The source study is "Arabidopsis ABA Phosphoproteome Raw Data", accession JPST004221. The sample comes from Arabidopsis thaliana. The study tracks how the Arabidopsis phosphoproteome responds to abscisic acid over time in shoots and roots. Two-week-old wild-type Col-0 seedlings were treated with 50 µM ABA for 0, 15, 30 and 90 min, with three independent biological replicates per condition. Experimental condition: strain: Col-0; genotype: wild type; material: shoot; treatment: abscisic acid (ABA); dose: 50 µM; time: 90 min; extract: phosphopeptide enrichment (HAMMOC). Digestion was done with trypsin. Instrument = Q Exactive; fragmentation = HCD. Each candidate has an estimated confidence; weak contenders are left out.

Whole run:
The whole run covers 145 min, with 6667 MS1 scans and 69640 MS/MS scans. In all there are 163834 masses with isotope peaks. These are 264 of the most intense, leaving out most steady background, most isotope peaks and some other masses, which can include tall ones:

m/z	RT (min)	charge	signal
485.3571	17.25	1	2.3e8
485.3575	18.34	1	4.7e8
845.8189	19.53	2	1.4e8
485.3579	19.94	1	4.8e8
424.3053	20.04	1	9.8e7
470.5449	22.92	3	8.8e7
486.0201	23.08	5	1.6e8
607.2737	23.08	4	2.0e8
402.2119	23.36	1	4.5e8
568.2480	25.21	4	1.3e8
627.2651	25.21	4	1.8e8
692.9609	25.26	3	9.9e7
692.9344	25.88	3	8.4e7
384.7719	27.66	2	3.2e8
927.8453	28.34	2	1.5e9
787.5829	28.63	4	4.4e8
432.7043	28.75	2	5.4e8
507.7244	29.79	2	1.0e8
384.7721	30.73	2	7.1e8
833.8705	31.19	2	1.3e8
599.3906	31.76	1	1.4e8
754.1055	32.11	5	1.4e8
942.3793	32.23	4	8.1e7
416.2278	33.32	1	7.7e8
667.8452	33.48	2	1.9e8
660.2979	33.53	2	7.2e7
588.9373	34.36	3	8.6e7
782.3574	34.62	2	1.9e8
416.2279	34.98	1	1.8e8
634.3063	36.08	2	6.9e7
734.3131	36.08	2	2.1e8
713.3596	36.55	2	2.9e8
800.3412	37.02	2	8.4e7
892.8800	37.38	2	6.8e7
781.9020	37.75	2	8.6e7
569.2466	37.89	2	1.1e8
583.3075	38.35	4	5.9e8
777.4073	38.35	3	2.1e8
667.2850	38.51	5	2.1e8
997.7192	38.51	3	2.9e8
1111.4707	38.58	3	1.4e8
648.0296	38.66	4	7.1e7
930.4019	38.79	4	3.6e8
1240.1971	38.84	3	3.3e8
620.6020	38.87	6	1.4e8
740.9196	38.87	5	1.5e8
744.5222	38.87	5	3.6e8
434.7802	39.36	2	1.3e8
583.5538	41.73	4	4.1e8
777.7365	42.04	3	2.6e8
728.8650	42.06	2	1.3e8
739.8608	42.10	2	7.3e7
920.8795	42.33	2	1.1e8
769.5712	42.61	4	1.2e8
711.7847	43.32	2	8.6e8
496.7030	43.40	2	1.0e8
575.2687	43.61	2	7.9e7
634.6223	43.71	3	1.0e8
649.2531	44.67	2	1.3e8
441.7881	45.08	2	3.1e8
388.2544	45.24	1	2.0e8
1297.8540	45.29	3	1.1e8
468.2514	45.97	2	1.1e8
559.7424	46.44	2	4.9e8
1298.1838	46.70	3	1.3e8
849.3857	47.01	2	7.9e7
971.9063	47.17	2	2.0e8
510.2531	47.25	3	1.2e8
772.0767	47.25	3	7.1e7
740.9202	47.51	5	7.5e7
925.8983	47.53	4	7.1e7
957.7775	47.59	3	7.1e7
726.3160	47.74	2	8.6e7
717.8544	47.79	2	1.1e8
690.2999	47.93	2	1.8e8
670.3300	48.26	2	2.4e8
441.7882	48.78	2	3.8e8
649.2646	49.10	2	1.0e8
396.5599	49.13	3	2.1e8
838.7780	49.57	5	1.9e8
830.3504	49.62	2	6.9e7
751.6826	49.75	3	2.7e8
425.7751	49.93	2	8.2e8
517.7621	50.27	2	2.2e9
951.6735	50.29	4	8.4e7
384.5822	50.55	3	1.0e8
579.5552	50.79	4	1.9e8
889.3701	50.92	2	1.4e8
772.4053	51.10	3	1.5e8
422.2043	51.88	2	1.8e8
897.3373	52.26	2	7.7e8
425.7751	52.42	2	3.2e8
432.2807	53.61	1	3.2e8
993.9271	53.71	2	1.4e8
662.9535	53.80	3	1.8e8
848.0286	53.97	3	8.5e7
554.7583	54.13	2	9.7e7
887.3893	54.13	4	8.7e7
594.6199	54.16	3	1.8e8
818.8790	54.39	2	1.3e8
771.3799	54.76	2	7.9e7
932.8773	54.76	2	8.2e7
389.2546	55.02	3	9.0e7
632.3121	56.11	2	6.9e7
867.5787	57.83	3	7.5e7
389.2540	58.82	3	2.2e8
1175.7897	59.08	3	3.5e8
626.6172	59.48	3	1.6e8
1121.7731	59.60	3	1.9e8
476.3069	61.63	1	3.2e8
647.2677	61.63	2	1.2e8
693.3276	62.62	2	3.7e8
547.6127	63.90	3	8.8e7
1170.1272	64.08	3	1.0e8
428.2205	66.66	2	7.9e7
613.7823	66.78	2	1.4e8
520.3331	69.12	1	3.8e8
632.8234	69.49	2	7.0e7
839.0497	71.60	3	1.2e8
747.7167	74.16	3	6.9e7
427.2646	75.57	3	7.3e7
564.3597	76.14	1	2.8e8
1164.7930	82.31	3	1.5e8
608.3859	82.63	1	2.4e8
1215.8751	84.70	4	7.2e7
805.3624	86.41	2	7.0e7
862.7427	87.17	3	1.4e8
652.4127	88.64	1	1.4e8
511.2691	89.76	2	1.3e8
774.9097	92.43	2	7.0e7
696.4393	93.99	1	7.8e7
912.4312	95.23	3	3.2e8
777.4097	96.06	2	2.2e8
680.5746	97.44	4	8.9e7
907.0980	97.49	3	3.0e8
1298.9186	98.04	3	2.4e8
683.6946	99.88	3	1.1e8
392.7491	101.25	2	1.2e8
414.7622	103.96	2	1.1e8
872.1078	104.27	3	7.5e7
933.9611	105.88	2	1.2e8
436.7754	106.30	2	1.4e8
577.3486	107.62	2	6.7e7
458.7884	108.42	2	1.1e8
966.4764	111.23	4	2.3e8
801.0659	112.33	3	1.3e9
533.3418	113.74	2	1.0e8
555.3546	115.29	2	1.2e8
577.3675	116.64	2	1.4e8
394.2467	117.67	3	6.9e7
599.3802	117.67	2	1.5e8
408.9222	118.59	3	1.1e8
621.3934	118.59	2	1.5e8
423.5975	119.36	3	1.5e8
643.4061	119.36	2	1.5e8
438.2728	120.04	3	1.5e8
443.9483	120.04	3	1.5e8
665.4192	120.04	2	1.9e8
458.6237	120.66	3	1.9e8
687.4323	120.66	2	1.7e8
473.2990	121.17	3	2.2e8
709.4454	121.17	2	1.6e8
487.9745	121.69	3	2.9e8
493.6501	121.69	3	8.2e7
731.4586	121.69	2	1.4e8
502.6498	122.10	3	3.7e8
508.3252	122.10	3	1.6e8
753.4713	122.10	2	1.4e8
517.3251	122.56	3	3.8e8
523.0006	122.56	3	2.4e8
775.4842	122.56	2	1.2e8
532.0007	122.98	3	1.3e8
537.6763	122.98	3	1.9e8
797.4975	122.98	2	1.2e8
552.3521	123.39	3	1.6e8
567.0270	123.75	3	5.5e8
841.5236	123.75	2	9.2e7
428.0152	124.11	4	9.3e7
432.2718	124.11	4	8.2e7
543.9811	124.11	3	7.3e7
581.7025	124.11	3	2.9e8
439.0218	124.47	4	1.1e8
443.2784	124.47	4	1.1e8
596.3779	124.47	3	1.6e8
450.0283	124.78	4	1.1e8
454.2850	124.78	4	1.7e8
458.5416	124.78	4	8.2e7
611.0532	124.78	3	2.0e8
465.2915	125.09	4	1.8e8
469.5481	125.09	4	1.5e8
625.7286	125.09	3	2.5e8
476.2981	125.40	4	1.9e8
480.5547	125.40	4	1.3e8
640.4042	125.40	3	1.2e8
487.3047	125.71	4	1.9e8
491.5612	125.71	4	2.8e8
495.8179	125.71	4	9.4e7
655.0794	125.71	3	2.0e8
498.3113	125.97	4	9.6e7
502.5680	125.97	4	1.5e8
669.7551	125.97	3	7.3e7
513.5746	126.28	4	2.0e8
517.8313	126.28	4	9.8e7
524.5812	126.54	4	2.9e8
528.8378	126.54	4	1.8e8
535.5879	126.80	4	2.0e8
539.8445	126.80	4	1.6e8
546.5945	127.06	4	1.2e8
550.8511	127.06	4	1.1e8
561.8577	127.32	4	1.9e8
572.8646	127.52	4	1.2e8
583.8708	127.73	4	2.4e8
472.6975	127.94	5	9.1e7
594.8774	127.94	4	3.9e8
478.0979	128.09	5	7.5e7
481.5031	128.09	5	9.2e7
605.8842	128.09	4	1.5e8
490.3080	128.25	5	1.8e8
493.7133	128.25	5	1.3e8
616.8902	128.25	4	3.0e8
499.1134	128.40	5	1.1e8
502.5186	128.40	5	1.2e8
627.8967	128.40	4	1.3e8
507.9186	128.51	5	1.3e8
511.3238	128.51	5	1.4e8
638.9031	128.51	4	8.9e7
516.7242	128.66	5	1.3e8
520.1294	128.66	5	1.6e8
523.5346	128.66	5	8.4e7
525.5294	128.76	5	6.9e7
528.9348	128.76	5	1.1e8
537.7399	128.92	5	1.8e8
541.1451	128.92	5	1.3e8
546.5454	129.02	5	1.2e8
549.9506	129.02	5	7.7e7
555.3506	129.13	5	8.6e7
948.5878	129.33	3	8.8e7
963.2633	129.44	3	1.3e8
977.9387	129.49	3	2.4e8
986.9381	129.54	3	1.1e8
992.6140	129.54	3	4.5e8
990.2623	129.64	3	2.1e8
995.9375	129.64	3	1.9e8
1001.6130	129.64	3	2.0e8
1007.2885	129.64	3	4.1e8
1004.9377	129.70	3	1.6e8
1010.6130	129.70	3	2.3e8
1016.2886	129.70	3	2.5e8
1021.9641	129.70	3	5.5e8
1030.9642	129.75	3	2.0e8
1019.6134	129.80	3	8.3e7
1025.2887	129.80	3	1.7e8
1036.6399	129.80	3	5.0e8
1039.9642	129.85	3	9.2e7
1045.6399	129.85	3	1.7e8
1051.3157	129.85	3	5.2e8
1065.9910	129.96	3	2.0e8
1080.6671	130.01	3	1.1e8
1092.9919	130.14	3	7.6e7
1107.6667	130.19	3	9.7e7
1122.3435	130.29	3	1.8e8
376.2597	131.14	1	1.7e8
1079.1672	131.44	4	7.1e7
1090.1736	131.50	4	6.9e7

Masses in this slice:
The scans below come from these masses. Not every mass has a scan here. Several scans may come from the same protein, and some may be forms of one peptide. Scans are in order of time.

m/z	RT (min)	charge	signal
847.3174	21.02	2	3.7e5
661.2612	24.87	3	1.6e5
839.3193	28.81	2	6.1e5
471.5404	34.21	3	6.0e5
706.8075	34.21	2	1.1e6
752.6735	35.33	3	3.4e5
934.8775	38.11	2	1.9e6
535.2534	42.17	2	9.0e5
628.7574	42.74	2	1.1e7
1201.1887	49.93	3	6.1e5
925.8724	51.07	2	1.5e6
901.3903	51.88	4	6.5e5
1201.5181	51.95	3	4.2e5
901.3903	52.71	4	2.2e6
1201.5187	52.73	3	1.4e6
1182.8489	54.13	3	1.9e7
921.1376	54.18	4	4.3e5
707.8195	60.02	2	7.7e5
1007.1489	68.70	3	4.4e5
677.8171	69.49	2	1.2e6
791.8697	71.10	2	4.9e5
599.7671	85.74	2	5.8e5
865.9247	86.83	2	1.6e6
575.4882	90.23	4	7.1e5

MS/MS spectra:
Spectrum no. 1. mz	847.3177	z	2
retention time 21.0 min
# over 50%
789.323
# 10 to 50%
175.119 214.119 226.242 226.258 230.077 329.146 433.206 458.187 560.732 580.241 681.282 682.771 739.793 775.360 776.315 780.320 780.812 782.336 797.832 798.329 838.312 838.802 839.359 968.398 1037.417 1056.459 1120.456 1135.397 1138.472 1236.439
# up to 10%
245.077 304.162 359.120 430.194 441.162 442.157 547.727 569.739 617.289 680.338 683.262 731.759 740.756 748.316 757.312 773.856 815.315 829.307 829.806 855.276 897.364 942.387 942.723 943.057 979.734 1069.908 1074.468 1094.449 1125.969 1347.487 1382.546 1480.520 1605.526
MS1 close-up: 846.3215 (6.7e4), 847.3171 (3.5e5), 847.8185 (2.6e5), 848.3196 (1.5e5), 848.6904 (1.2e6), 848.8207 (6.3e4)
Fragment annotation:
- y(1), 175.119
- y(2), 304.162
- y(3), 433.206
- y(4), 580.241
- y(5), 681.282
- y(6), 782.336
- y(7), 839.359
- y(8), 968.398
- y(9), 1135.397
- y(10), 1236.439
- y(12), 1480.520
- y(12)²⁺, 740.756
- b(2), 214.119
- b(3), 329.146
- b(4), 458.187
- b(7), 855.276
- y(5)-CH4SO, 617.289
- y(7)-CH4SO, 775.360
- y(9)-H3PO4, 1037.417
- y(10)-H3PO4, 1138.472
- y(10)-H3PO4²⁺, 569.739
- y(11)-H2O, 1347.487
- y(12)-H3PO4, 1382.546
- y(12)-H2O²⁺, 731.759
- b(4)-NH3, 441.162
- a(4), 430.194
- prec-H3PO4²⁺, 798.329
- prec-CH4SO²⁺, 815.315
- prec-H2O²⁺, 838.312
- prec-NH3²⁺, 838.802
- internal ND, 230.077
- internal DE, 245.077
- internal NDE, 359.120
Putative peptide: VNDETS(ph)EGTTM(ox)EER
How sure: almost certain, 99%
Alternatives: none
Protein: Pseudouridine synthase I TruA alpha/beta domain-containing protein (At1g20370, A0A654EMB0)

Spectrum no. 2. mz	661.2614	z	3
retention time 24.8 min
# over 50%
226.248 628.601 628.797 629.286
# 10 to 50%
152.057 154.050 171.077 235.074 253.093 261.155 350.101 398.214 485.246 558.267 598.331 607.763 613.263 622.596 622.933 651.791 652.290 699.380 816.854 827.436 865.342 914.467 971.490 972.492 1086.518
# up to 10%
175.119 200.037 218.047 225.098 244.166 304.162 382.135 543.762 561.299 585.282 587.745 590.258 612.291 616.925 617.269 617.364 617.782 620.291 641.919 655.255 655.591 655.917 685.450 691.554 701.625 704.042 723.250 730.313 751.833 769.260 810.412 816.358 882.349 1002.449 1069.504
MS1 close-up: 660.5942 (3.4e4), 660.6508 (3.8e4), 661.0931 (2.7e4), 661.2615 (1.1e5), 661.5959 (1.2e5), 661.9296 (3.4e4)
Fragment annotation:
- y(1), 175.119
- y(2), 304.162
- y(4), 561.299
- y(13)²⁺, 865.342
- b(2), 253.093
- b(3), 382.135
- b(6), 769.260
- b(7), 882.349
- y(8)-H3PO4, 1002.449
- y(9)-H3PO4²⁺, 558.267
- y(12)-H3PO4²⁺, 751.833
- y(13)-H3PO4²⁺, 816.358
- a(2), 225.098
- prec-H3PO4³⁺, 628.601
- prec-H2O³⁺, 655.255
- prec-NH3³⁺, 655.591
- y(13)-H3PO4²⁺ 13C, 816.854
Putative peptide: DHEEEEIES(ph)NEKEER
How sure: almost certain, 99%
Alternatives: none
Protein: Protein DA1-related 4 (DAR4, Q9FKN7)

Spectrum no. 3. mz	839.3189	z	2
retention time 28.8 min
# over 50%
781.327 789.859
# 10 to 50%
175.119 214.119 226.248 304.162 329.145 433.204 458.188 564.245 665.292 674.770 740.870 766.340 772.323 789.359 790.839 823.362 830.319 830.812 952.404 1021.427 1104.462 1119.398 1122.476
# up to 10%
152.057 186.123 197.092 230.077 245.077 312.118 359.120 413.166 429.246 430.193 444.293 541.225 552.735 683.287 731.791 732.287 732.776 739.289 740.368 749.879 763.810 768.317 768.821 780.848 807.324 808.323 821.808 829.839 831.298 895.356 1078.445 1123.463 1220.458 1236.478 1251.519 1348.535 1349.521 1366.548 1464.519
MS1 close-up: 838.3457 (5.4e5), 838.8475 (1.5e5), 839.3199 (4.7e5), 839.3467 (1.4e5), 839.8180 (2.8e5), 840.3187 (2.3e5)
Compared with scan 1, this peptide measures about 16.00 Da lighter. The peaks in common include that scan's b(2), b(3), b(4), y(1), y(2) and y(3). Shifted by that mass: scan 1's y(4) to 564.245, y(5) to 665.292, y(6) to 766.340, y(7) to 823.362, y(8) to 952.404.
Fragment annotation:
- y(1), 175.119
- y(2), 304.162
- y(3), 433.204
- y(4), 564.245
- y(5), 665.292
- y(6), 766.340
- y(7), 823.362
- y(8), 952.404
- y(9), 1119.398
- y(10), 1220.458
- y(12), 1464.519
- b(2), 214.119
- b(3), 329.145
- b(4), 458.188
- y(9)-H3PO4, 1021.427
- y(10)-H3PO4, 1122.476
- y(11)-H3PO4, 1251.519
- y(12)-H3PO4, 1366.548
- b(2)-NH3, 197.092
- b(3)-NH3, 312.118
- b(5)-H2O, 541.225
- a(2), 186.123
- a(4), 430.193
- prec-H2O²⁺, 830.319
- prec-NH3²⁺, 830.812
- internal NDE, 359.120
Putative peptide: VNDETS(ph)EGTTMEER
How sure: almost certain, 99%
Alternatives: none
Protein: Pseudouridine synthase I TruA alpha/beta domain-containing protein (At1g20370, A0A654EMB0)

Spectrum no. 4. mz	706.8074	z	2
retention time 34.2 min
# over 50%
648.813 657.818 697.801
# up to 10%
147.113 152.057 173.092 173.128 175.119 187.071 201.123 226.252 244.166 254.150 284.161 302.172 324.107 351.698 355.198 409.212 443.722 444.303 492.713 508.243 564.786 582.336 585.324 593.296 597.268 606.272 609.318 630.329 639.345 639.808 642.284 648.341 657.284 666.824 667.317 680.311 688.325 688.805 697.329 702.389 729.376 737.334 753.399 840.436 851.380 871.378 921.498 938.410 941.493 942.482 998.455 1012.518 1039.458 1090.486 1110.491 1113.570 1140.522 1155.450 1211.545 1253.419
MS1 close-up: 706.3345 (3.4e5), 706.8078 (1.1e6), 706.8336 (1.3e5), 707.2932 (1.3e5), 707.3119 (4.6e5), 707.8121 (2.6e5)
Fragment annotation:
- y(1), 175.119
- y(3), 444.303
- y(5), 702.389
- y(5)²⁺, 351.698
- y(6)²⁺, 409.212
- y(7)²⁺, 492.713
- y(10)²⁺, 642.284
- b(2), 187.071
- y(7)-H3PO4²⁺, 443.722
- y(8)-H3PO4²⁺, 508.243
- y(9)-H3PO4²⁺, 564.786
- y(10)-H3PO4²⁺, 593.296
- b(10)-H3PO4, 1140.522
- prec-H3PO4²⁺, 657.818
- prec-H2O²⁺, 697.801
Putative peptide: EGIES(ph)DEEIRR
How sure: almost certain, 99%
Alternatives: none
Protein: Transcription factor HY5 (HY5, O24646)

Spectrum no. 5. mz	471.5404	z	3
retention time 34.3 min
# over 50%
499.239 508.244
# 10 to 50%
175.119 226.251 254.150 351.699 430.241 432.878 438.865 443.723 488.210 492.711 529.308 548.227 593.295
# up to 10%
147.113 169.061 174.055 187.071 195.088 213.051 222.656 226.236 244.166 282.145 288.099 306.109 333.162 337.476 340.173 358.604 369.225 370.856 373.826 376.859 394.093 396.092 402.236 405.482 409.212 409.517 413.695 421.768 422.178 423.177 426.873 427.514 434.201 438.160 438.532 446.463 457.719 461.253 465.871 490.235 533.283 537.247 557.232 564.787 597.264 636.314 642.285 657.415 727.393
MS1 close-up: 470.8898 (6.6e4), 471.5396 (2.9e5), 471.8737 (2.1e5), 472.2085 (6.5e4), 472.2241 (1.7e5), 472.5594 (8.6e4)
Same neutral mass as scan 4, in a different charge state and at about the same time. Recurring here: that scan's b(2), y(1), y(5)²⁺, y(6)²⁺, y(7)²⁺ and y(10)²⁺.
Fragment annotation:
- y(1), 175.119
- y(3)²⁺, 222.656
- y(5)²⁺, 351.699
- y(6)²⁺, 409.212
- y(7)²⁺, 492.711
- y(8)²⁺, 557.232
- y(9)³⁺, 409.517
- y(10)²⁺, 642.285
- b(2), 187.071
- y(7)-H3PO4²⁺, 443.723
- y(8)-H3PO4²⁺, 508.244
- y(8)-H2O²⁺, 548.227
- y(9)-H3PO4²⁺, 564.787
- y(10)-H3PO4²⁺, 593.295
- b(2)-H2O, 169.061
- b(3)-H2O, 282.145
Putative peptide: EGIES(ph)DEEIRR
How sure: almost certain, 99%
Alternatives: none
Protein: Transcription factor HY5 (HY5, O24646)

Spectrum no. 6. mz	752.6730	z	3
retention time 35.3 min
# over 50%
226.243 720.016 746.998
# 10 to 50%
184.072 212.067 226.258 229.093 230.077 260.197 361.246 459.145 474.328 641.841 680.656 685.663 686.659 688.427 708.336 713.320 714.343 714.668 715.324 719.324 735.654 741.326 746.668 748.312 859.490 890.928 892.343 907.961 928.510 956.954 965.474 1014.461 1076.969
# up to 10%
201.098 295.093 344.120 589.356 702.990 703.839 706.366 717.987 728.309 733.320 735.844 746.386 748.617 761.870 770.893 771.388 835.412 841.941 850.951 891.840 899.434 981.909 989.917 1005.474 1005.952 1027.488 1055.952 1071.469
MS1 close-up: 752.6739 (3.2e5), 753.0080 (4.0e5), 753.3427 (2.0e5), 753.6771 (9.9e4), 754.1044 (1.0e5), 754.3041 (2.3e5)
Fragment annotation:
- y(2), 260.197
- y(3), 361.246
- y(4), 474.328
- y(5), 589.356
- y(6), 688.427
- y(8), 859.490
- y(11)²⁺, 641.841
- y(12)²⁺, 706.366
- y(13)²⁺, 770.893
- y(14)²⁺, 835.412
- y(15)²⁺, 899.434
- y(16)²⁺, 956.954
- y(17)²⁺, 1014.461
- y(18)²⁺, 1071.469
- b(2), 229.093
- b(3), 344.120
- b(4), 459.145
- b(15)²⁺, 891.840
- y(9)-H3PO4, 928.510
- y(13)-H2O²⁺, 761.870
- y(15)-NH3²⁺, 890.928
- y(16)-H3PO4²⁺, 907.961
- y(17)-H3PO4²⁺, 965.474
- y(17)-H2O²⁺, 1005.474
- y(17)-NH3²⁺, 1005.952
- b(2)-NH3, 212.067
- b(17)-H2O²⁺, 989.917
- a(2), 201.098
- prec-H3PO4³⁺, 720.016
- prec-H2O³⁺, 746.668
- prec-NH3³⁺, 746.998
- internal ND, 230.077
- y(13)²⁺ 13C, 771.388
- b(15)²⁺ 13C, 892.343
Putative peptide: NNDDQEEEKKS(ph)GNVDITIK
How sure: almost certain, 99%
Alternatives: none
Protein: Serine/threonine-protein kinase WNK1 (WNK1, Q9CAV6)

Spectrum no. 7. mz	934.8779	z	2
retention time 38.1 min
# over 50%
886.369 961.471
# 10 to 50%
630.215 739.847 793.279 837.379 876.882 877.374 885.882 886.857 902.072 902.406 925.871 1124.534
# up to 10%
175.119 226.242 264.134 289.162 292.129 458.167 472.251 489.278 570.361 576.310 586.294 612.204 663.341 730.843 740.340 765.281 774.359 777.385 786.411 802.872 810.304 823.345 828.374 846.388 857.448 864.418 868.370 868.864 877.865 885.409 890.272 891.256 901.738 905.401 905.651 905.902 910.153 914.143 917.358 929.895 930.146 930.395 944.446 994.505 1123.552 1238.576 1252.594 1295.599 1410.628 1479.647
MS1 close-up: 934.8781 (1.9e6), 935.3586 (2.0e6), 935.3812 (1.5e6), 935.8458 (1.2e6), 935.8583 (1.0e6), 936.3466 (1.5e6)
Fragment annotation:
- y(1), 175.119
- y(2), 289.162
- y(4), 489.278
- y(5), 576.310
- y(6), 663.341
- y(7), 777.385
- y(8), 864.418
- y(9), 961.471
- y(10), 1124.534
- y(11), 1238.576
- y(12), 1295.599
- y(13), 1410.628
- b(2), 292.129
- y(4)-NH3, 472.251
- y(9)-NH3, 944.446
- y(14)-H3PO4, 1479.647
- b(7)-H3PO4, 810.304
- b(7)-H2O, 890.272
- b(7)-NH3, 891.256
- a(2), 264.134
- prec-H3PO4²⁺, 885.882
- prec-H2O²⁺, 925.871
Putative peptide: QYS(ph)N(deam)GNYPSNSSSLNR
How sure: highly likely, 90%
Alternatives: none
Protein: Serine/threonine-protein kinase WNK1 (WNK1, Q9CAV6)

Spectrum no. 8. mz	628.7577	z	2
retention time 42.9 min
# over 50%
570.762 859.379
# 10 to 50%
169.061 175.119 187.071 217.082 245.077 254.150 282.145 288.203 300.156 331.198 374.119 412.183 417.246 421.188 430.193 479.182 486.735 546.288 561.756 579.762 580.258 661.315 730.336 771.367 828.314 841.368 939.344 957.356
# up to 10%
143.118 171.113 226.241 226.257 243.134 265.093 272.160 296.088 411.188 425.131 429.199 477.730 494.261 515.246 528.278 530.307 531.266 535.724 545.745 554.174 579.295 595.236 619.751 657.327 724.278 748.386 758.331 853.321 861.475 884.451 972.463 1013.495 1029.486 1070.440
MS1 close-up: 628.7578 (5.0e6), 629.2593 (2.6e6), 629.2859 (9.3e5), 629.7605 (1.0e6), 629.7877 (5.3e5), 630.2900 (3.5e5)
Relative to scan 5, this peptide measures about 156.10 Da lighter. Shared peaks include that scan's b(2) and y(1). Moved by the same mass, divided by the ion's charge: scan 5's y(8)²⁺ to 479.182 (y(7)²⁺ here).
Fragment annotation:
- y(1), 175.119
- y(2), 288.203
- y(3), 417.246
- y(4), 546.288
- y(5), 661.315
- y(6), 828.314
- y(7), 957.356
- y(7)²⁺, 479.182
- y(8), 1070.440
- y(8)²⁺, 535.724
- b(2), 187.071
- b(3), 300.156
- b(4), 429.199
- y(4)-H2O, 528.278
- y(6)-H3PO4, 730.336
- y(7)-H3PO4, 859.379
- y(7)-H2O, 939.344
- y(7)-H3PO4²⁺, 430.193
- y(8)-H3PO4, 972.463
- y(8)-H3PO4²⁺, 486.735
- y(9)-H3PO4, 1029.486
- y(9)-H3PO4²⁺, 515.246
- b(2)-H2O, 169.061
- b(3)-H2O, 282.145
- b(4)-H2O, 411.188
- a(3), 272.160
- prec-H3PO4²⁺, 579.762
- prec-H2O²⁺, 619.751
- internal GI-CO, 143.118
- internal GI, 171.113
- internal DE-CO, 217.082
- internal IE, 243.134
- internal DE, 245.077
- internal DEE, 374.119
Putative peptide: EGIES(ph)DEEIR
How sure: almost certain, 99%
Alternatives: none
Protein: Transcription factor HY5 (HY5, O24646)

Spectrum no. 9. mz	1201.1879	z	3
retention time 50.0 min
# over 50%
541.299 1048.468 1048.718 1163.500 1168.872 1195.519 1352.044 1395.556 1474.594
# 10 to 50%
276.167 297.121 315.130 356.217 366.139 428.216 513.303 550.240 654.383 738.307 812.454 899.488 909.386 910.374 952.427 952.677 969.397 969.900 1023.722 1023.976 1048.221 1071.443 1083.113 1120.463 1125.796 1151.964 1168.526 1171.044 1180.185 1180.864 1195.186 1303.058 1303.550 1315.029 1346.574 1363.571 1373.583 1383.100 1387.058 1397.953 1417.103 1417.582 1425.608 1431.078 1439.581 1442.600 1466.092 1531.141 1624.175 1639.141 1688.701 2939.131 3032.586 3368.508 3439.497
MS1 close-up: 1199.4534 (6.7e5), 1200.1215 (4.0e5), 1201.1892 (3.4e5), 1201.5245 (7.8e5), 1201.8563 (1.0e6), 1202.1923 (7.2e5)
Fragment annotation:
- y(2), 276.167
- y(6), 738.307
- y(10), 1163.500
- y(25)²⁺, 1352.044
- y(26)²⁺, 1395.556
- y(27)²⁺, 1431.078
- y(28)²⁺, 1474.594
- y(29)²⁺, 1531.141
- y(32)³⁺, 1125.796
- b(3), 356.217
- b(5), 541.299
- b(6), 654.383
- b(8), 812.454
- b(9), 899.488
- y(25)-H3PO4²⁺, 1303.058
- y(26)-H3PO4²⁺, 1346.574
- y(26)-NH3²⁺, 1387.058
- y(28)-H3PO4²⁺, 1425.608
- y(28)-CH4SO²⁺, 1442.600
- y(28)-NH3²⁺, 1466.092
- b(24)-H3PO4²⁺, 1171.044
- a(5), 513.303
- prec-H3PO4³⁺, 1168.526
- prec-H2O³⁺, 1195.186
- prec-NH3³⁺, 1195.519
- internal EGQ-H2O, 297.121
- internal EGQ, 315.130
- internal IEGQ, 428.216
- y(25)-H3PO4²⁺ 13C, 1303.550
Putative peptide: LIEGQISASPASEEAGQNGHHASS(ph)PQAEEM(ox)GETR
How sure: more likely than not, 70%
Alternatives: LIEGQISASPASEEAGQNGHHAS(ph)SPQAEEM(ox)GETR, less likely, 20%
Protein: Protein RBL (RBL, Q5E915)

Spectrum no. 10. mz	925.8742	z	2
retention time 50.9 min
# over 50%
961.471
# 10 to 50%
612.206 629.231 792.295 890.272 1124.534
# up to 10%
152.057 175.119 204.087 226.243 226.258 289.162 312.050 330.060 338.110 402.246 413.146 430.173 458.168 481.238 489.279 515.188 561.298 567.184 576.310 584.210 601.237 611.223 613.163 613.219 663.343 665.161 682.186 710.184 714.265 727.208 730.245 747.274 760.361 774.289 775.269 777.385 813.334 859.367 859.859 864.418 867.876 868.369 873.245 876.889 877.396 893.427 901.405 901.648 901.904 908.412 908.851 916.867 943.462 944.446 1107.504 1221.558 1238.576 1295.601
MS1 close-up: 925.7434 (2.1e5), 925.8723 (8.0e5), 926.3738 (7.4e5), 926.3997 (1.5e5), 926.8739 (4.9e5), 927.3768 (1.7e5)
Relative to scan 7, the neutral mass is about 18.01 Da lighter. Recurring here: scan 7's y(5), y(6), y(7), y(8), y(9), y(10), y(11) and y(12).
Fragment annotation:
- y(1), 175.119
- y(2), 289.162
- y(3), 402.246
- y(4), 489.279
- y(5), 576.310
- y(6), 663.343
- y(7), 777.385
- y(8), 864.418
- y(9), 961.471
- y(9)²⁺, 481.238
- y(10), 1124.534
- y(11), 1238.576
- y(12), 1295.601
- b(5), 613.163
- b(6), 727.208
- b(7), 890.272
- y(7)-NH3, 760.361
- y(9)-H2O, 943.462
- y(9)-NH3, 944.446
- y(10)-NH3, 1107.504
- y(11)-NH3, 1221.558
- b(4)-H3PO4, 458.168
- b(5)-H3PO4, 515.188
- b(6)-H3PO4, 629.231
- b(6)-NH3, 710.184
- b(7)-H3PO4, 792.295
- b(7)-NH3, 873.245
- prec-H3PO4²⁺, 876.889
- prec-H2O²⁺, 916.867
- prec-H3PO4²⁺ 13C, 877.396
Putative peptide: (pyro)-QYS(ph)NGNYPSNSSSLNR
How sure: almost certain, 99%
Alternatives: none
Protein: Serine/threonine-protein kinase WNK1 (WNK1, Q9CAV6)

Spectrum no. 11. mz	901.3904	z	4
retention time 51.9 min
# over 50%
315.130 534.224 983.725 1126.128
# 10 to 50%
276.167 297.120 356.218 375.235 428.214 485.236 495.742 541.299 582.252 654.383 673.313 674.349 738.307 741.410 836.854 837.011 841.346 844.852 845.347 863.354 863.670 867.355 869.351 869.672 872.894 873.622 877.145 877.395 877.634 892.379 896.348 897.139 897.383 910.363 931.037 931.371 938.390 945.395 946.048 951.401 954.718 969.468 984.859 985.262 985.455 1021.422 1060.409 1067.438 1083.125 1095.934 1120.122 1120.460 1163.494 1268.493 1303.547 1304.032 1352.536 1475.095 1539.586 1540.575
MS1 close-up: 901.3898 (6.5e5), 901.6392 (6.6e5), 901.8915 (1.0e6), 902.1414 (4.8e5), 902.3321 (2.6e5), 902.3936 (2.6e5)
Fragment annotation:
- y(2), 276.167
- y(6), 738.307
- y(7), 867.355
- y(8), 938.390
- y(10), 1163.494
- y(10)²⁺, 582.252
- y(16)²⁺, 910.363
- y(19)²⁺, 1060.409
- y(20)²⁺, 1095.934
- y(23)²⁺, 1268.493
- y(24)³⁺, 869.672
- y(25)²⁺, 1352.536
- y(26)³⁺, 931.037
- y(27)³⁺, 954.718
- y(28)²⁺, 1475.095
- y(28)³⁺, 983.725
- y(29)³⁺, 1021.422
- y(31)³⁺, 1083.125
- y(32)³⁺, 1126.128
- y(32)⁴⁺, 844.852
- b(3), 356.218
- b(5), 541.299
- b(6), 654.383
- b(7), 741.410
- y(25)-H3PO4²⁺, 1303.547
- prec-NH3⁴⁺, 897.139
- internal EGQ-H2O, 297.120
- internal EGQ, 315.130
- internal IEGQ, 428.214
- prec-NH3⁴⁺ 13C, 897.383
- y(26)³⁺ 13C, 931.371
Putative peptide: LIEGQISASPASEEAGQN(deam)GHHAS(ph)SPQAEEM(ox)GETR
How sure: highly likely, 85%
Alternatives: none
Protein: Protein RBL (RBL, Q5E915)

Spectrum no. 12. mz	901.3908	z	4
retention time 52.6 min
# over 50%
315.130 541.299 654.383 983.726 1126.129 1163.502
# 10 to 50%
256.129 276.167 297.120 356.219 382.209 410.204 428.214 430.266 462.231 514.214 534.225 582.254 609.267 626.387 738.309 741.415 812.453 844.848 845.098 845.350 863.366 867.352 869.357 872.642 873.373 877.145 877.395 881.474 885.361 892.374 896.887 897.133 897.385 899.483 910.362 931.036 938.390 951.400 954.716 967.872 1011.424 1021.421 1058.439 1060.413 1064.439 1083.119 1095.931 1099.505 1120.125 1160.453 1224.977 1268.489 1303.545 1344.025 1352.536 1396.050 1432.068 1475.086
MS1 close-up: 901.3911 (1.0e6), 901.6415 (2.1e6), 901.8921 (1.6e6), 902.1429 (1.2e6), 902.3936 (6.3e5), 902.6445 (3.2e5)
Same precursor as scan 11. The peaks in common include that scan's y(26)³⁺, y(27)³⁺, y(28)²⁺, y(28)³⁺, y(29)³⁺, y(31)³⁺, y(32)³⁺ and y(32)⁴⁺.
Fragment annotation:
- y(2), 276.167
- y(4), 462.231
- y(5), 609.267
- y(6), 738.309
- y(7), 867.352
- y(8), 938.390
- y(10), 1163.502
- y(10)²⁺, 582.254
- y(16)²⁺, 910.362
- y(17)²⁺, 967.872
- y(19)²⁺, 1060.413
- y(20)²⁺, 1095.931
- y(21)²⁺, 1160.453
- y(22)²⁺, 1224.977
- y(23)²⁺, 1268.489
- y(25)²⁺, 1352.536
- y(26)²⁺, 1396.050
- y(26)³⁺, 931.036
- y(27)³⁺, 954.716
- y(28)²⁺, 1475.086
- y(28)³⁺, 983.726
- y(29)³⁺, 1021.421
- y(31)³⁺, 1083.119
- y(32)³⁺, 1126.129
- y(32)⁴⁺, 844.848
- b(3), 356.219
- b(5), 541.299
- b(6), 654.383
- b(7), 741.415
- b(8), 812.453
- b(9), 899.483
- y(10)-CH4SO, 1099.505
- y(19)-H3PO4²⁺, 1011.424
- y(25)-H3PO4²⁺, 1303.545
- y(25)-NH3²⁺, 1344.025
- b(9)-H2O, 881.474
- a(6), 626.387
- prec-H2O⁴⁺, 896.887
- prec-NH3⁴⁺, 897.133
- internal ASP, 256.129
- internal EGQ-H2O, 297.120
- internal EGQ, 315.130
- internal IEGQ, 428.214
- internal PASEE, 514.214
- y(32)⁴⁺ 13C, 845.098
- y(32)⁴⁺ 13C2, 845.350
- prec-NH3⁴⁺ 13C, 897.385
Putative peptide: LIEGQISASPASEEAGQN(deam)GHHAS(ph)SPQAEEM(ox)GETR
How sure: highly likely, 90%
Alternatives: none
Protein: Protein RBL (RBL, Q5E915)

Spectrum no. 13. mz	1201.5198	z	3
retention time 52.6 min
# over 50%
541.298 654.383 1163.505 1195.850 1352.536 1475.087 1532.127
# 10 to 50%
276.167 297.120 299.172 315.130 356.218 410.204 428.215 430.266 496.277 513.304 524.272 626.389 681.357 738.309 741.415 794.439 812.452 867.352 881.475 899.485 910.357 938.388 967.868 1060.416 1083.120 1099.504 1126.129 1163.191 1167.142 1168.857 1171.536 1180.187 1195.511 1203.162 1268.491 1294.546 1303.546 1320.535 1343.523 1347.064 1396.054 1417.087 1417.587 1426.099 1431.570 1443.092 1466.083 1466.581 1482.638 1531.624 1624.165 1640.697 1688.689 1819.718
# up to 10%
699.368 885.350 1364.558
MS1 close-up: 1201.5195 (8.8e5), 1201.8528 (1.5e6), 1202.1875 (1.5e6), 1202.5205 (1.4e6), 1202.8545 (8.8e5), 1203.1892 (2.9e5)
Same neutral mass as scan 12, in a different charge state and at about the same time. A modification may sit on another residue here, which would move the fragments between the two sites. The peaks in common include that scan's y(17)²⁺, y(19)²⁺, y(23)²⁺, y(25)²⁺, y(26)²⁺, y(28)²⁺, y(31)³⁺ and y(32)³⁺.
Fragment annotation:
- y(2), 276.167
- y(6), 738.309
- y(7), 867.352
- y(8), 938.388
- y(10), 1163.505
- y(16), 1819.718
- y(16)²⁺, 910.357
- y(17)²⁺, 967.868
- y(19)²⁺, 1060.416
- y(23)²⁺, 1268.491
- y(25)²⁺, 1352.536
- y(26)²⁺, 1396.054
- y(27)²⁺, 1431.570
- y(28)²⁺, 1475.087
- y(29)²⁺, 1531.624
- y(31)²⁺, 1624.165
- y(31)³⁺, 1083.120
- y(32)²⁺, 1688.689
- y(32)³⁺, 1126.129
- b(3), 356.218
- b(5), 541.298
- b(6), 654.383
- b(7), 741.415
- b(8), 812.452
- b(9), 899.485
- y(10)-CH4SO, 1099.504
- y(25)-H3PO4²⁺, 1303.546
- y(25)-CH4SO²⁺, 1320.535
- y(25)-H2O²⁺, 1343.523
- y(26)-H3PO4²⁺, 1347.064
- y(28)-H3PO4²⁺, 1426.099
- y(28)-CH4SO²⁺, 1443.092
- y(28)-H2O²⁺, 1466.083
- y(28)-NH3²⁺, 1466.581
- y(29)-H3PO4²⁺, 1482.638
- b(5)-NH3, 524.272
- b(8)-H2O, 794.439
- b(9)-H2O, 881.475
- b(24)-H3PO4²⁺, 1171.536
- a(5), 513.304
- a(6), 626.389
- prec-H3PO4³⁺, 1168.857
- prec-CH4SO³⁺, 1180.187
- prec-H2O³⁺, 1195.511
- prec-NH3³⁺, 1195.850
- internal EGQ-H2O, 297.120
- internal GQI, 299.172
- internal EGQ, 315.130
- internal IEGQ, 428.215
- y(29)²⁺ 13C, 1532.127
Putative peptide: LIEGQISASPASEEAGQN(deam)GHHASS(ph)PQAEEM(ox)GETR
How sure: highly likely, 90%
Alternatives: none
Protein: Protein RBL (RBL, Q5E915)

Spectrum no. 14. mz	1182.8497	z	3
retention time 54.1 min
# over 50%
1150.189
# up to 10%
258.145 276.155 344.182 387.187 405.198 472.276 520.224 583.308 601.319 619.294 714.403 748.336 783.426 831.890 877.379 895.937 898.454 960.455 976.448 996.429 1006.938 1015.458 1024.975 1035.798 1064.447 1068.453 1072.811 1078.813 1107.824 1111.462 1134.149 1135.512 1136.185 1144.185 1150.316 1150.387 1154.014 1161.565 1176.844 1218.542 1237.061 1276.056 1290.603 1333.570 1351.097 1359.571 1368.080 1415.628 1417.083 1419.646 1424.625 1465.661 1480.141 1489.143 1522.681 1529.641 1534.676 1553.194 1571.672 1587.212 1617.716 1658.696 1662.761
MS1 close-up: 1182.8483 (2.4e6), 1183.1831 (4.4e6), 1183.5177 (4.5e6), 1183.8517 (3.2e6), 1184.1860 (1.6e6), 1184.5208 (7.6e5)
Fragment annotation: nothing assigned
Putative peptide: unknown

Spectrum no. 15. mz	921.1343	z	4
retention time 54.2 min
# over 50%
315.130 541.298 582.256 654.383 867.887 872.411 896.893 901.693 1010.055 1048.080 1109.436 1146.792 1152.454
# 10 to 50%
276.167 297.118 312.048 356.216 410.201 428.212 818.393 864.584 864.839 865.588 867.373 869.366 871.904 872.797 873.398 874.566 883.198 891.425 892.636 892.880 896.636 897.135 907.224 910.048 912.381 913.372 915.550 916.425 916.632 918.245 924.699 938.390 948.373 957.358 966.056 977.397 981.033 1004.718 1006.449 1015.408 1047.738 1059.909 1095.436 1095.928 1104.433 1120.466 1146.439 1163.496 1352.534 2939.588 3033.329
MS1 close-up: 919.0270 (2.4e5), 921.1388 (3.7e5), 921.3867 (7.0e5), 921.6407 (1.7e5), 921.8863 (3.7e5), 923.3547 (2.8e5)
Relative to scan 13, this peptide measures about 78.97 Da heavier. Shared peaks include scan 13's b(3), b(5), b(6), y(2), y(8) and y(10). Shifted by that mass, divided by the ion's charge: scan 13's y(31)³⁺ to 1109.436, y(32)³⁺ to 1152.454.
Fragment annotation:
- y(2), 276.167
- y(8), 938.390
- y(10), 1163.496
- y(10)²⁺, 582.256
- y(19)²⁺, 1059.909
- y(20)²⁺, 1095.436
- y(25)³⁺, 901.693
- y(26)³⁺, 957.358
- y(27)³⁺, 981.033
- y(28)³⁺, 1010.055
- y(29)³⁺, 1047.738
- y(31)³⁺, 1109.436
- y(32)³⁺, 1152.454
- b(3), 356.216
- b(5), 541.298
- b(6), 654.383
- prec-H3PO4⁴⁺, 896.636
- prec-H2O⁴⁺, 916.632
- internal EGQ-H2O, 297.118
- internal EGQ, 315.130
- internal IEGQ, 428.212
- prec-H3PO4⁴⁺ 13C, 896.893
- y(29)³⁺ 13C, 1048.080
- y(20)²⁺ 13C, 1095.928
Putative peptide: LIEGQISAS(ph)PASEEAGQNGHHASS(ph)PQAEEM(ox)GETR
How sure: about even, 55%
Alternatives: LIEGQISAS(ph)PASEEAGQNGHHAS(ph)SPQAEEM(ox)GETR, less likely, 20%; LIEGQISASPAS(ph)EEAGQNGHHASS(ph)PQAEEM(ox)GETR, less likely, 5%
Protein: Protein RBL (RBL, Q5E915), if the peptide is right

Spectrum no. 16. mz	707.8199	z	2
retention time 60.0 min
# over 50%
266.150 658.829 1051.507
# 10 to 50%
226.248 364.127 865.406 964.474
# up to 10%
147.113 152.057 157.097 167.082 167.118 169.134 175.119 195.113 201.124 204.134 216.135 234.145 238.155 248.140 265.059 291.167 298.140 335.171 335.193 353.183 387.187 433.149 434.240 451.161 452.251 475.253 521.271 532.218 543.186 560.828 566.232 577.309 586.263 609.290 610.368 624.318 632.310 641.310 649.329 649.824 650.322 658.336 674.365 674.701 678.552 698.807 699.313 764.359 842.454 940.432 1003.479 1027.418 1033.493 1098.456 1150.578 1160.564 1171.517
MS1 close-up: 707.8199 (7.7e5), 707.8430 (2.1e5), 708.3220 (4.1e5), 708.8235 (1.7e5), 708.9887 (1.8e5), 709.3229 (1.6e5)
Fragment annotation:
- y(1), 147.113
- y(2), 234.145
- y(3), 335.193
- y(4), 521.271
- y(5), 649.329
- y(6), 764.359
- y(7), 865.406
- y(8), 964.474
- y(9), 1051.507
- y(10), 1150.578
- y(11)²⁺, 624.318
- b(2), 265.059
- b(3), 364.127
- b(4), 451.161
- y(2)-H2O, 216.135
- y(5)-NH3, 632.310
- y(9)-H2O, 1033.493
- b(2)-H3PO4, 167.082
- b(3)-H3PO4, 266.150
- b(4)-H3PO4, 353.183
- b(4)-H2O, 433.149
- b(5)-H3PO4, 452.251
- b(5)-H2O, 532.218
- prec-H3PO4²⁺, 658.829
- prec-H2O²⁺, 698.807
- internal VT, 201.124
Putative peptide: S(ph)PVSVTDQWTSK
How sure: almost certain, 99%
Alternatives: none
Protein: LEAF RUST 10 DISEASE-RESISTANCE LOCUS RECEPTOR-LIKE PROTEIN KINASE-like 1.1 (LRK10L-1.1, Q9C6K9)

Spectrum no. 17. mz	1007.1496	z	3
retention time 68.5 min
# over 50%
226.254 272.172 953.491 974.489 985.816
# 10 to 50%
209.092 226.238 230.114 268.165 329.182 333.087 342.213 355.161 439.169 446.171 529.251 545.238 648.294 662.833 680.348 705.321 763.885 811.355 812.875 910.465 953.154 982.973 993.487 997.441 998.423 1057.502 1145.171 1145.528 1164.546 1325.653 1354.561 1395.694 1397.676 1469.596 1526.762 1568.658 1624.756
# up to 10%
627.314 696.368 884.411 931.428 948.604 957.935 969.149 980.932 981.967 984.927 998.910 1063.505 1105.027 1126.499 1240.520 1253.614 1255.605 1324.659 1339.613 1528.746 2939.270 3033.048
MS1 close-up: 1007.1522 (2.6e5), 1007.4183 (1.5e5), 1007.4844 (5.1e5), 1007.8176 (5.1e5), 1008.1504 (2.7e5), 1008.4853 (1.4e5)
Fragment annotation:
- y(2), 272.172
- y(3), 439.169
- y(5), 680.348
- y(13), 1624.756
- y(13)²⁺, 812.875
- y(17)²⁺, 981.967
- y(19)²⁺, 1105.027
- y(23)²⁺, 1339.613
- y(24)³⁺, 931.428
- b(3), 342.213
- b(6), 696.368
- b(8), 910.465
- b(9), 1057.502
- b(9)²⁺, 529.251
- b(11), 1253.614
- b(11)²⁺, 627.314
- b(12), 1324.659
- b(12)²⁺, 662.833
- b(13), 1395.694
- y(13)-H3PO4, 1526.762
- y(13)-H3PO4²⁺, 763.885
- b(24)-H3PO4²⁺, 1325.653
- prec-H3PO4³⁺, 974.489
- prec-CH4SO³⁺, 985.816
- internal PVA, 268.165
- internal SLQ, 329.182
- internal PEQ, 355.161
Putative peptide: KVNPEQDVM(ox)PVAAPESLQQM(ox)DKLS(ph)PR
How sure: highly likely, 90%
Alternatives: none
Protein: Protein FAR-RED ELONGATED HYPOCOTYL 3 (FHY3, Q9LIE5)

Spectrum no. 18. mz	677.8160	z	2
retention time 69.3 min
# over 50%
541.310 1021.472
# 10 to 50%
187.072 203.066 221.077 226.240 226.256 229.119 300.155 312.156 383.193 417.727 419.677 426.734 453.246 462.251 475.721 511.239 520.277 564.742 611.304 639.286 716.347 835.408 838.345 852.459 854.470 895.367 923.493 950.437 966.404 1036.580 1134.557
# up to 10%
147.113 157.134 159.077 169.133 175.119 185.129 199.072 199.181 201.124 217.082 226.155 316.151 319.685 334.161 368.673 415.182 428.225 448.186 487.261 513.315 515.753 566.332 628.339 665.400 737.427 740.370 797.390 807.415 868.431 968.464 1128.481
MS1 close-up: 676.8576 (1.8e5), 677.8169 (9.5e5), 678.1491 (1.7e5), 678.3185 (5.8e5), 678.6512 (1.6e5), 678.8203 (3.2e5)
Fragment annotation:
- y(2), 221.077
- y(3), 334.161
- y(7), 716.347
- b(5), 639.286
- b(6)²⁺, 368.673
- b(7), 835.408
- b(8), 950.437
- b(8)²⁺, 475.721
- b(9), 1021.472
- b(9)²⁺, 511.239
- b(10), 1134.557
- y(2)-H2O, 203.066
- y(3)-H2O, 316.151
- b(4)-H3PO4, 428.225
- b(5)-H3PO4, 541.310
- b(6)-H3PO4²⁺, 319.685
- b(7)-H3PO4, 737.427
- b(8)-H3PO4, 852.459
- b(8)-H3PO4²⁺, 426.734
- b(9)-H3PO4, 923.493
- b(9)-H3PO4²⁺, 462.251
- b(10)-H3PO4, 1036.580
- a(7), 807.415
- internal AI-CO, 157.134
- internal DA-CO, 159.077
- internal AI, 185.129
- internal DA, 187.072
- internal ID-CO, 201.124
- internal ID, 229.119
- internal DAI, 300.155
- internal PVD, 312.156
- internal PVDA, 383.193
- internal DAID, 415.182
- internal PVDAID, 611.304
Putative peptide: RTTS(ph)LPVDAIDS
How sure: about even, 60%
Alternatives: RTT(ph)SLPVDAIDS, less likely, 20%; RT(ph)TSLPVDAIDS, less likely, 15%
Protein: Serine/threonine-protein kinase WNK1 (WNK1, Q9CAV6)

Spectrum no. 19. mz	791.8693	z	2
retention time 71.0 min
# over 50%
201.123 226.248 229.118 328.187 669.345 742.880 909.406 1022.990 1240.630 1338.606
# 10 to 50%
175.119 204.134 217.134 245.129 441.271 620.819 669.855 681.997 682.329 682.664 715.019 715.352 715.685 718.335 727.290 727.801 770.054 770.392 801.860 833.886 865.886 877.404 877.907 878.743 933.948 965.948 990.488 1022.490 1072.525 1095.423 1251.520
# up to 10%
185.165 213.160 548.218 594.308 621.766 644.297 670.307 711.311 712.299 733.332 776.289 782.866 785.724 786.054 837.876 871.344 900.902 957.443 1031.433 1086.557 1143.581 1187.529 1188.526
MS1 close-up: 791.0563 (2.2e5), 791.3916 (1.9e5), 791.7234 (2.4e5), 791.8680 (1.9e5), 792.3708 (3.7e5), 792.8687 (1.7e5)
Fragment annotation:
- y(1), 175.119
- y(13), 1338.606
- y(14)²⁺, 718.335
- b(2), 245.129
- y(11)-H3PO4, 1086.557
- y(12)-H3PO4, 1143.581
- y(13)-H3PO4, 1240.630
- y(13)-H3PO4²⁺, 620.819
- y(14)-H3PO4²⁺, 669.345
- a(2), 217.134
- prec-H3PO4²⁺, 742.880
- prec-H2O²⁺, 782.866
Putative peptide: FPPGPSLS(ph)SSGSLNR
How sure: less likely, 35%
Alternatives: FPPGPS(ph)LSSSGSLNR, less likely, 20%; FPPGPSLSS(ph)SGSLNR, less likely, 20%; FPPGPSLSSS(ph)GSLNR, less likely, 10%
Protein: At5g25170 (At5g25170, Q6NQ19)
Probably mixed in: DLVLLSGAHTIGVSHC(cam)SSM(ox)NTR [z=3] - b(2) 229.118, b(3) 328.187, b(4) 441.271, y(6) 711.311, y(7) 871.344, y(11) 1251.520

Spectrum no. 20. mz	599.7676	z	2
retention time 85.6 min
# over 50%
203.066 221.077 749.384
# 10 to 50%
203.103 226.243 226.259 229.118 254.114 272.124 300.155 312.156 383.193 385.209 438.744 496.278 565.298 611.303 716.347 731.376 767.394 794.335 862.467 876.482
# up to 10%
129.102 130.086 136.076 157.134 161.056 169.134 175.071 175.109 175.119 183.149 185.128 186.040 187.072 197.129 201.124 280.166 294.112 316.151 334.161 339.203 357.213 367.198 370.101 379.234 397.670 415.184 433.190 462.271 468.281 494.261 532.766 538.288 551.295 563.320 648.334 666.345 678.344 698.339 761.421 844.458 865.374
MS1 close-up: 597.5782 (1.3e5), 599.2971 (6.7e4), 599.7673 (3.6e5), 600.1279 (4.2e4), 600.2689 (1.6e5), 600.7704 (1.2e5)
Fragment annotation:
- y(2), 221.077
- y(3), 334.161
- y(7), 716.347
- b(2), 203.103
- b(3), 370.101
- b(7), 794.335
- b(8), 865.374
- y(2)-H2O, 203.066
- y(3)-H2O, 316.151
- y(7)-H2O, 698.339
- b(3)-H3PO4, 272.124
- b(4)-H3PO4, 385.209
- b(8)-H3PO4, 767.394
- a(2), 175.109
- internal DAI, 300.155
- internal PVD, 312.156
- internal PVDA, 383.193
- internal DAID, 415.184
- internal PVDAI, 496.278
- internal PVDAID, 611.303
Putative peptide: TTS(ph)LPVDAIDS
How sure: highly likely, 85%
Alternatives: T(ph)TSLPVDAIDS, less likely, 5%
Protein: Serine/threonine-protein kinase WNK1 (WNK1, Q9CAV6)

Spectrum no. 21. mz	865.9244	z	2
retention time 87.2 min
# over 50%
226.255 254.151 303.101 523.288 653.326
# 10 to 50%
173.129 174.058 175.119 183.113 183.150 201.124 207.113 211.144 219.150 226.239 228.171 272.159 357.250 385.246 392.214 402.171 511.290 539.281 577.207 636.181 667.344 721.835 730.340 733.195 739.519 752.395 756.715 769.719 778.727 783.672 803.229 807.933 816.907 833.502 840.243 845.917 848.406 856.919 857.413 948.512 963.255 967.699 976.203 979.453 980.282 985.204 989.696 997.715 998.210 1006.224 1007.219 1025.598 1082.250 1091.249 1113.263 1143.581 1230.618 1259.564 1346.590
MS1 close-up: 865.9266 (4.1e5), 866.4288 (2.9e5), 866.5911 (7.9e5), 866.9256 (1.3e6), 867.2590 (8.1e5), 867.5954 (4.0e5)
Fragment annotation:
- y(4), 392.214
- y(5), 539.281
- y(6), 653.326
- y(7), 752.395
- y(9), 948.512
- y(12), 1259.564
- y(13), 1346.590
- y(14)²⁺, 730.340
- b(2), 201.124
- b(3), 272.159
- b(4), 385.246
- b(10), 979.453
- y(14)-NH3²⁺, 721.835
- b(2)-H2O, 183.113
- b(3)-H2O, 254.151
- b(6)-H2O, 511.290
- a(2), 173.129
- a(4), 357.250
- prec-H2O²⁺, 856.919
- prec-NH3²⁺, 857.413
Putative peptide: LSALSGSS(ph)PVVNFGTSK
How sure: more likely than not, 80%
Alternatives: LSALSGS(ph)SPVVNFGTSK, less likely, 15%
Protein: Protein STICHEL-like 3 (At4g18820, F4JRP0)

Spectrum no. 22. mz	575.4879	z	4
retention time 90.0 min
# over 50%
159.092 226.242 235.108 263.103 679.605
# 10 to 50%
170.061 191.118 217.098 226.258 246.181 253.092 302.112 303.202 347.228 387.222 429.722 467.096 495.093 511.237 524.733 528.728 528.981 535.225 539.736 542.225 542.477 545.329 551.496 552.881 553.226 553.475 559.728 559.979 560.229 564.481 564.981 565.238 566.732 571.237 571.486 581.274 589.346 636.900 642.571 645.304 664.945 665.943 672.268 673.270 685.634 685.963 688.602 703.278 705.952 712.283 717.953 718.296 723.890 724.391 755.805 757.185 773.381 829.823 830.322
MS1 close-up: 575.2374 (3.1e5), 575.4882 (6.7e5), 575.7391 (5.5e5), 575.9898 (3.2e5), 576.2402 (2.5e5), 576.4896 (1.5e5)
Fragment annotation: nothing assigned
Putative peptide: no confident match

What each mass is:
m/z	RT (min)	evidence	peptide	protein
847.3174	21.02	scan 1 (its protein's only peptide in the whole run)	VNDETS(ph)EGTTM(ox)EER	Pseudouridine synthase I TruA alpha/beta domain-containing protein (A0A654EMB0) (rests on one peptide)
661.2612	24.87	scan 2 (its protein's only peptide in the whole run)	DHEEEEIES(ph)NEKEER	DAR4 (rests on one peptide)
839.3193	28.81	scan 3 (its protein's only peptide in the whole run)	VNDETS(ph)EGTTMEER	Pseudouridine synthase I TruA alpha/beta domain-containing protein (A0A654EMB0) (rests on one peptide)
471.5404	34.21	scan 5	EGIES(ph)DEEIRR	HY5
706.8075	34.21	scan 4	EGIES(ph)DEEIRR	HY5
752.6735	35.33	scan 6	NNDDQEEEKKS(ph)GNVDITIK	WNK1
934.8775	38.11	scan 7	QYS(ph)N(deam)GNYPSNSSSLNR	WNK1
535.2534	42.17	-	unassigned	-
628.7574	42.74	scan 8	EGIES(ph)DEEIR	HY5
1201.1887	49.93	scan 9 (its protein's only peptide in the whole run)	LIEGQISASPASEEAGQNGHHASS(ph)PQAEEM(ox)GETR (site uncertain)	RBL (rests on one peptide)
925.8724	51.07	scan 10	(pyro)-QYS(ph)NGNYPSNSSSLNR	WNK1
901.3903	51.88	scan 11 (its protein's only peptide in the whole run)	LIEGQISASPASEEAGQN(deam)GHHAS(ph)SPQAEEM(ox)GETR	RBL (rests on one peptide)
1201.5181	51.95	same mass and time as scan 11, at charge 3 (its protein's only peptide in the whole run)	LIEGQISASPASEEAGQN(deam)GHHAS(ph)SPQAEEM(ox)GETR	RBL (rests on one peptide)
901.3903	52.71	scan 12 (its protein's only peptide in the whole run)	LIEGQISASPASEEAGQN(deam)GHHAS(ph)SPQAEEM(ox)GETR	RBL (rests on one peptide)
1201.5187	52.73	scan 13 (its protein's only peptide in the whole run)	LIEGQISASPASEEAGQN(deam)GHHASS(ph)PQAEEM(ox)GETR	RBL (rests on one peptide)
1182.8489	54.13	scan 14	unassigned	-
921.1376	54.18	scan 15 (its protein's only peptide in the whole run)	LIEGQISAS(ph)PASEEAGQNGHHASS(ph)PQAEEM(ox)GETR (uncertain)	RBL, if the peptide is right (rests on one peptide)
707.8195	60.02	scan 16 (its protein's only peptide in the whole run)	S(ph)PVSVTDQWTSK	LRK10L-1.1 (rests on one peptide)
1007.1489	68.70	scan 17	KVNPEQDVM(ox)PVAAPESLQQM(ox)DKLS(ph)PR	FHY3
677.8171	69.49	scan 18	RTTS(ph)LPVDAIDS (site uncertain)	WNK1
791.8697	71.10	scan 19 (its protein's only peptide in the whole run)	FPPGPSLS(ph)SSGSLNR (site uncertain)	At5g25170 (Q6NQ19) (rests on one peptide)
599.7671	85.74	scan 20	TTS(ph)LPVDAIDS (site uncertain)	WNK1
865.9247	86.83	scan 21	LSALSGSS(ph)PVVNFGTSK (site uncertain)	At4g18820
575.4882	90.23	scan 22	unassigned	-

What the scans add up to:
- Scans 4, 5 and 8: 2 peptides of Transcription factor HY5 (HY5, O24646). These scans cover residues 32-42 of its 168 residues.
- Scans 6, 7, 10, 18 and 20: 4 peptides of Serine/threonine-protein kinase WNK1 (WNK1, Q9CAV6). These scans cover residues 325-340, 376-394 and 689-700 of its 700 residues.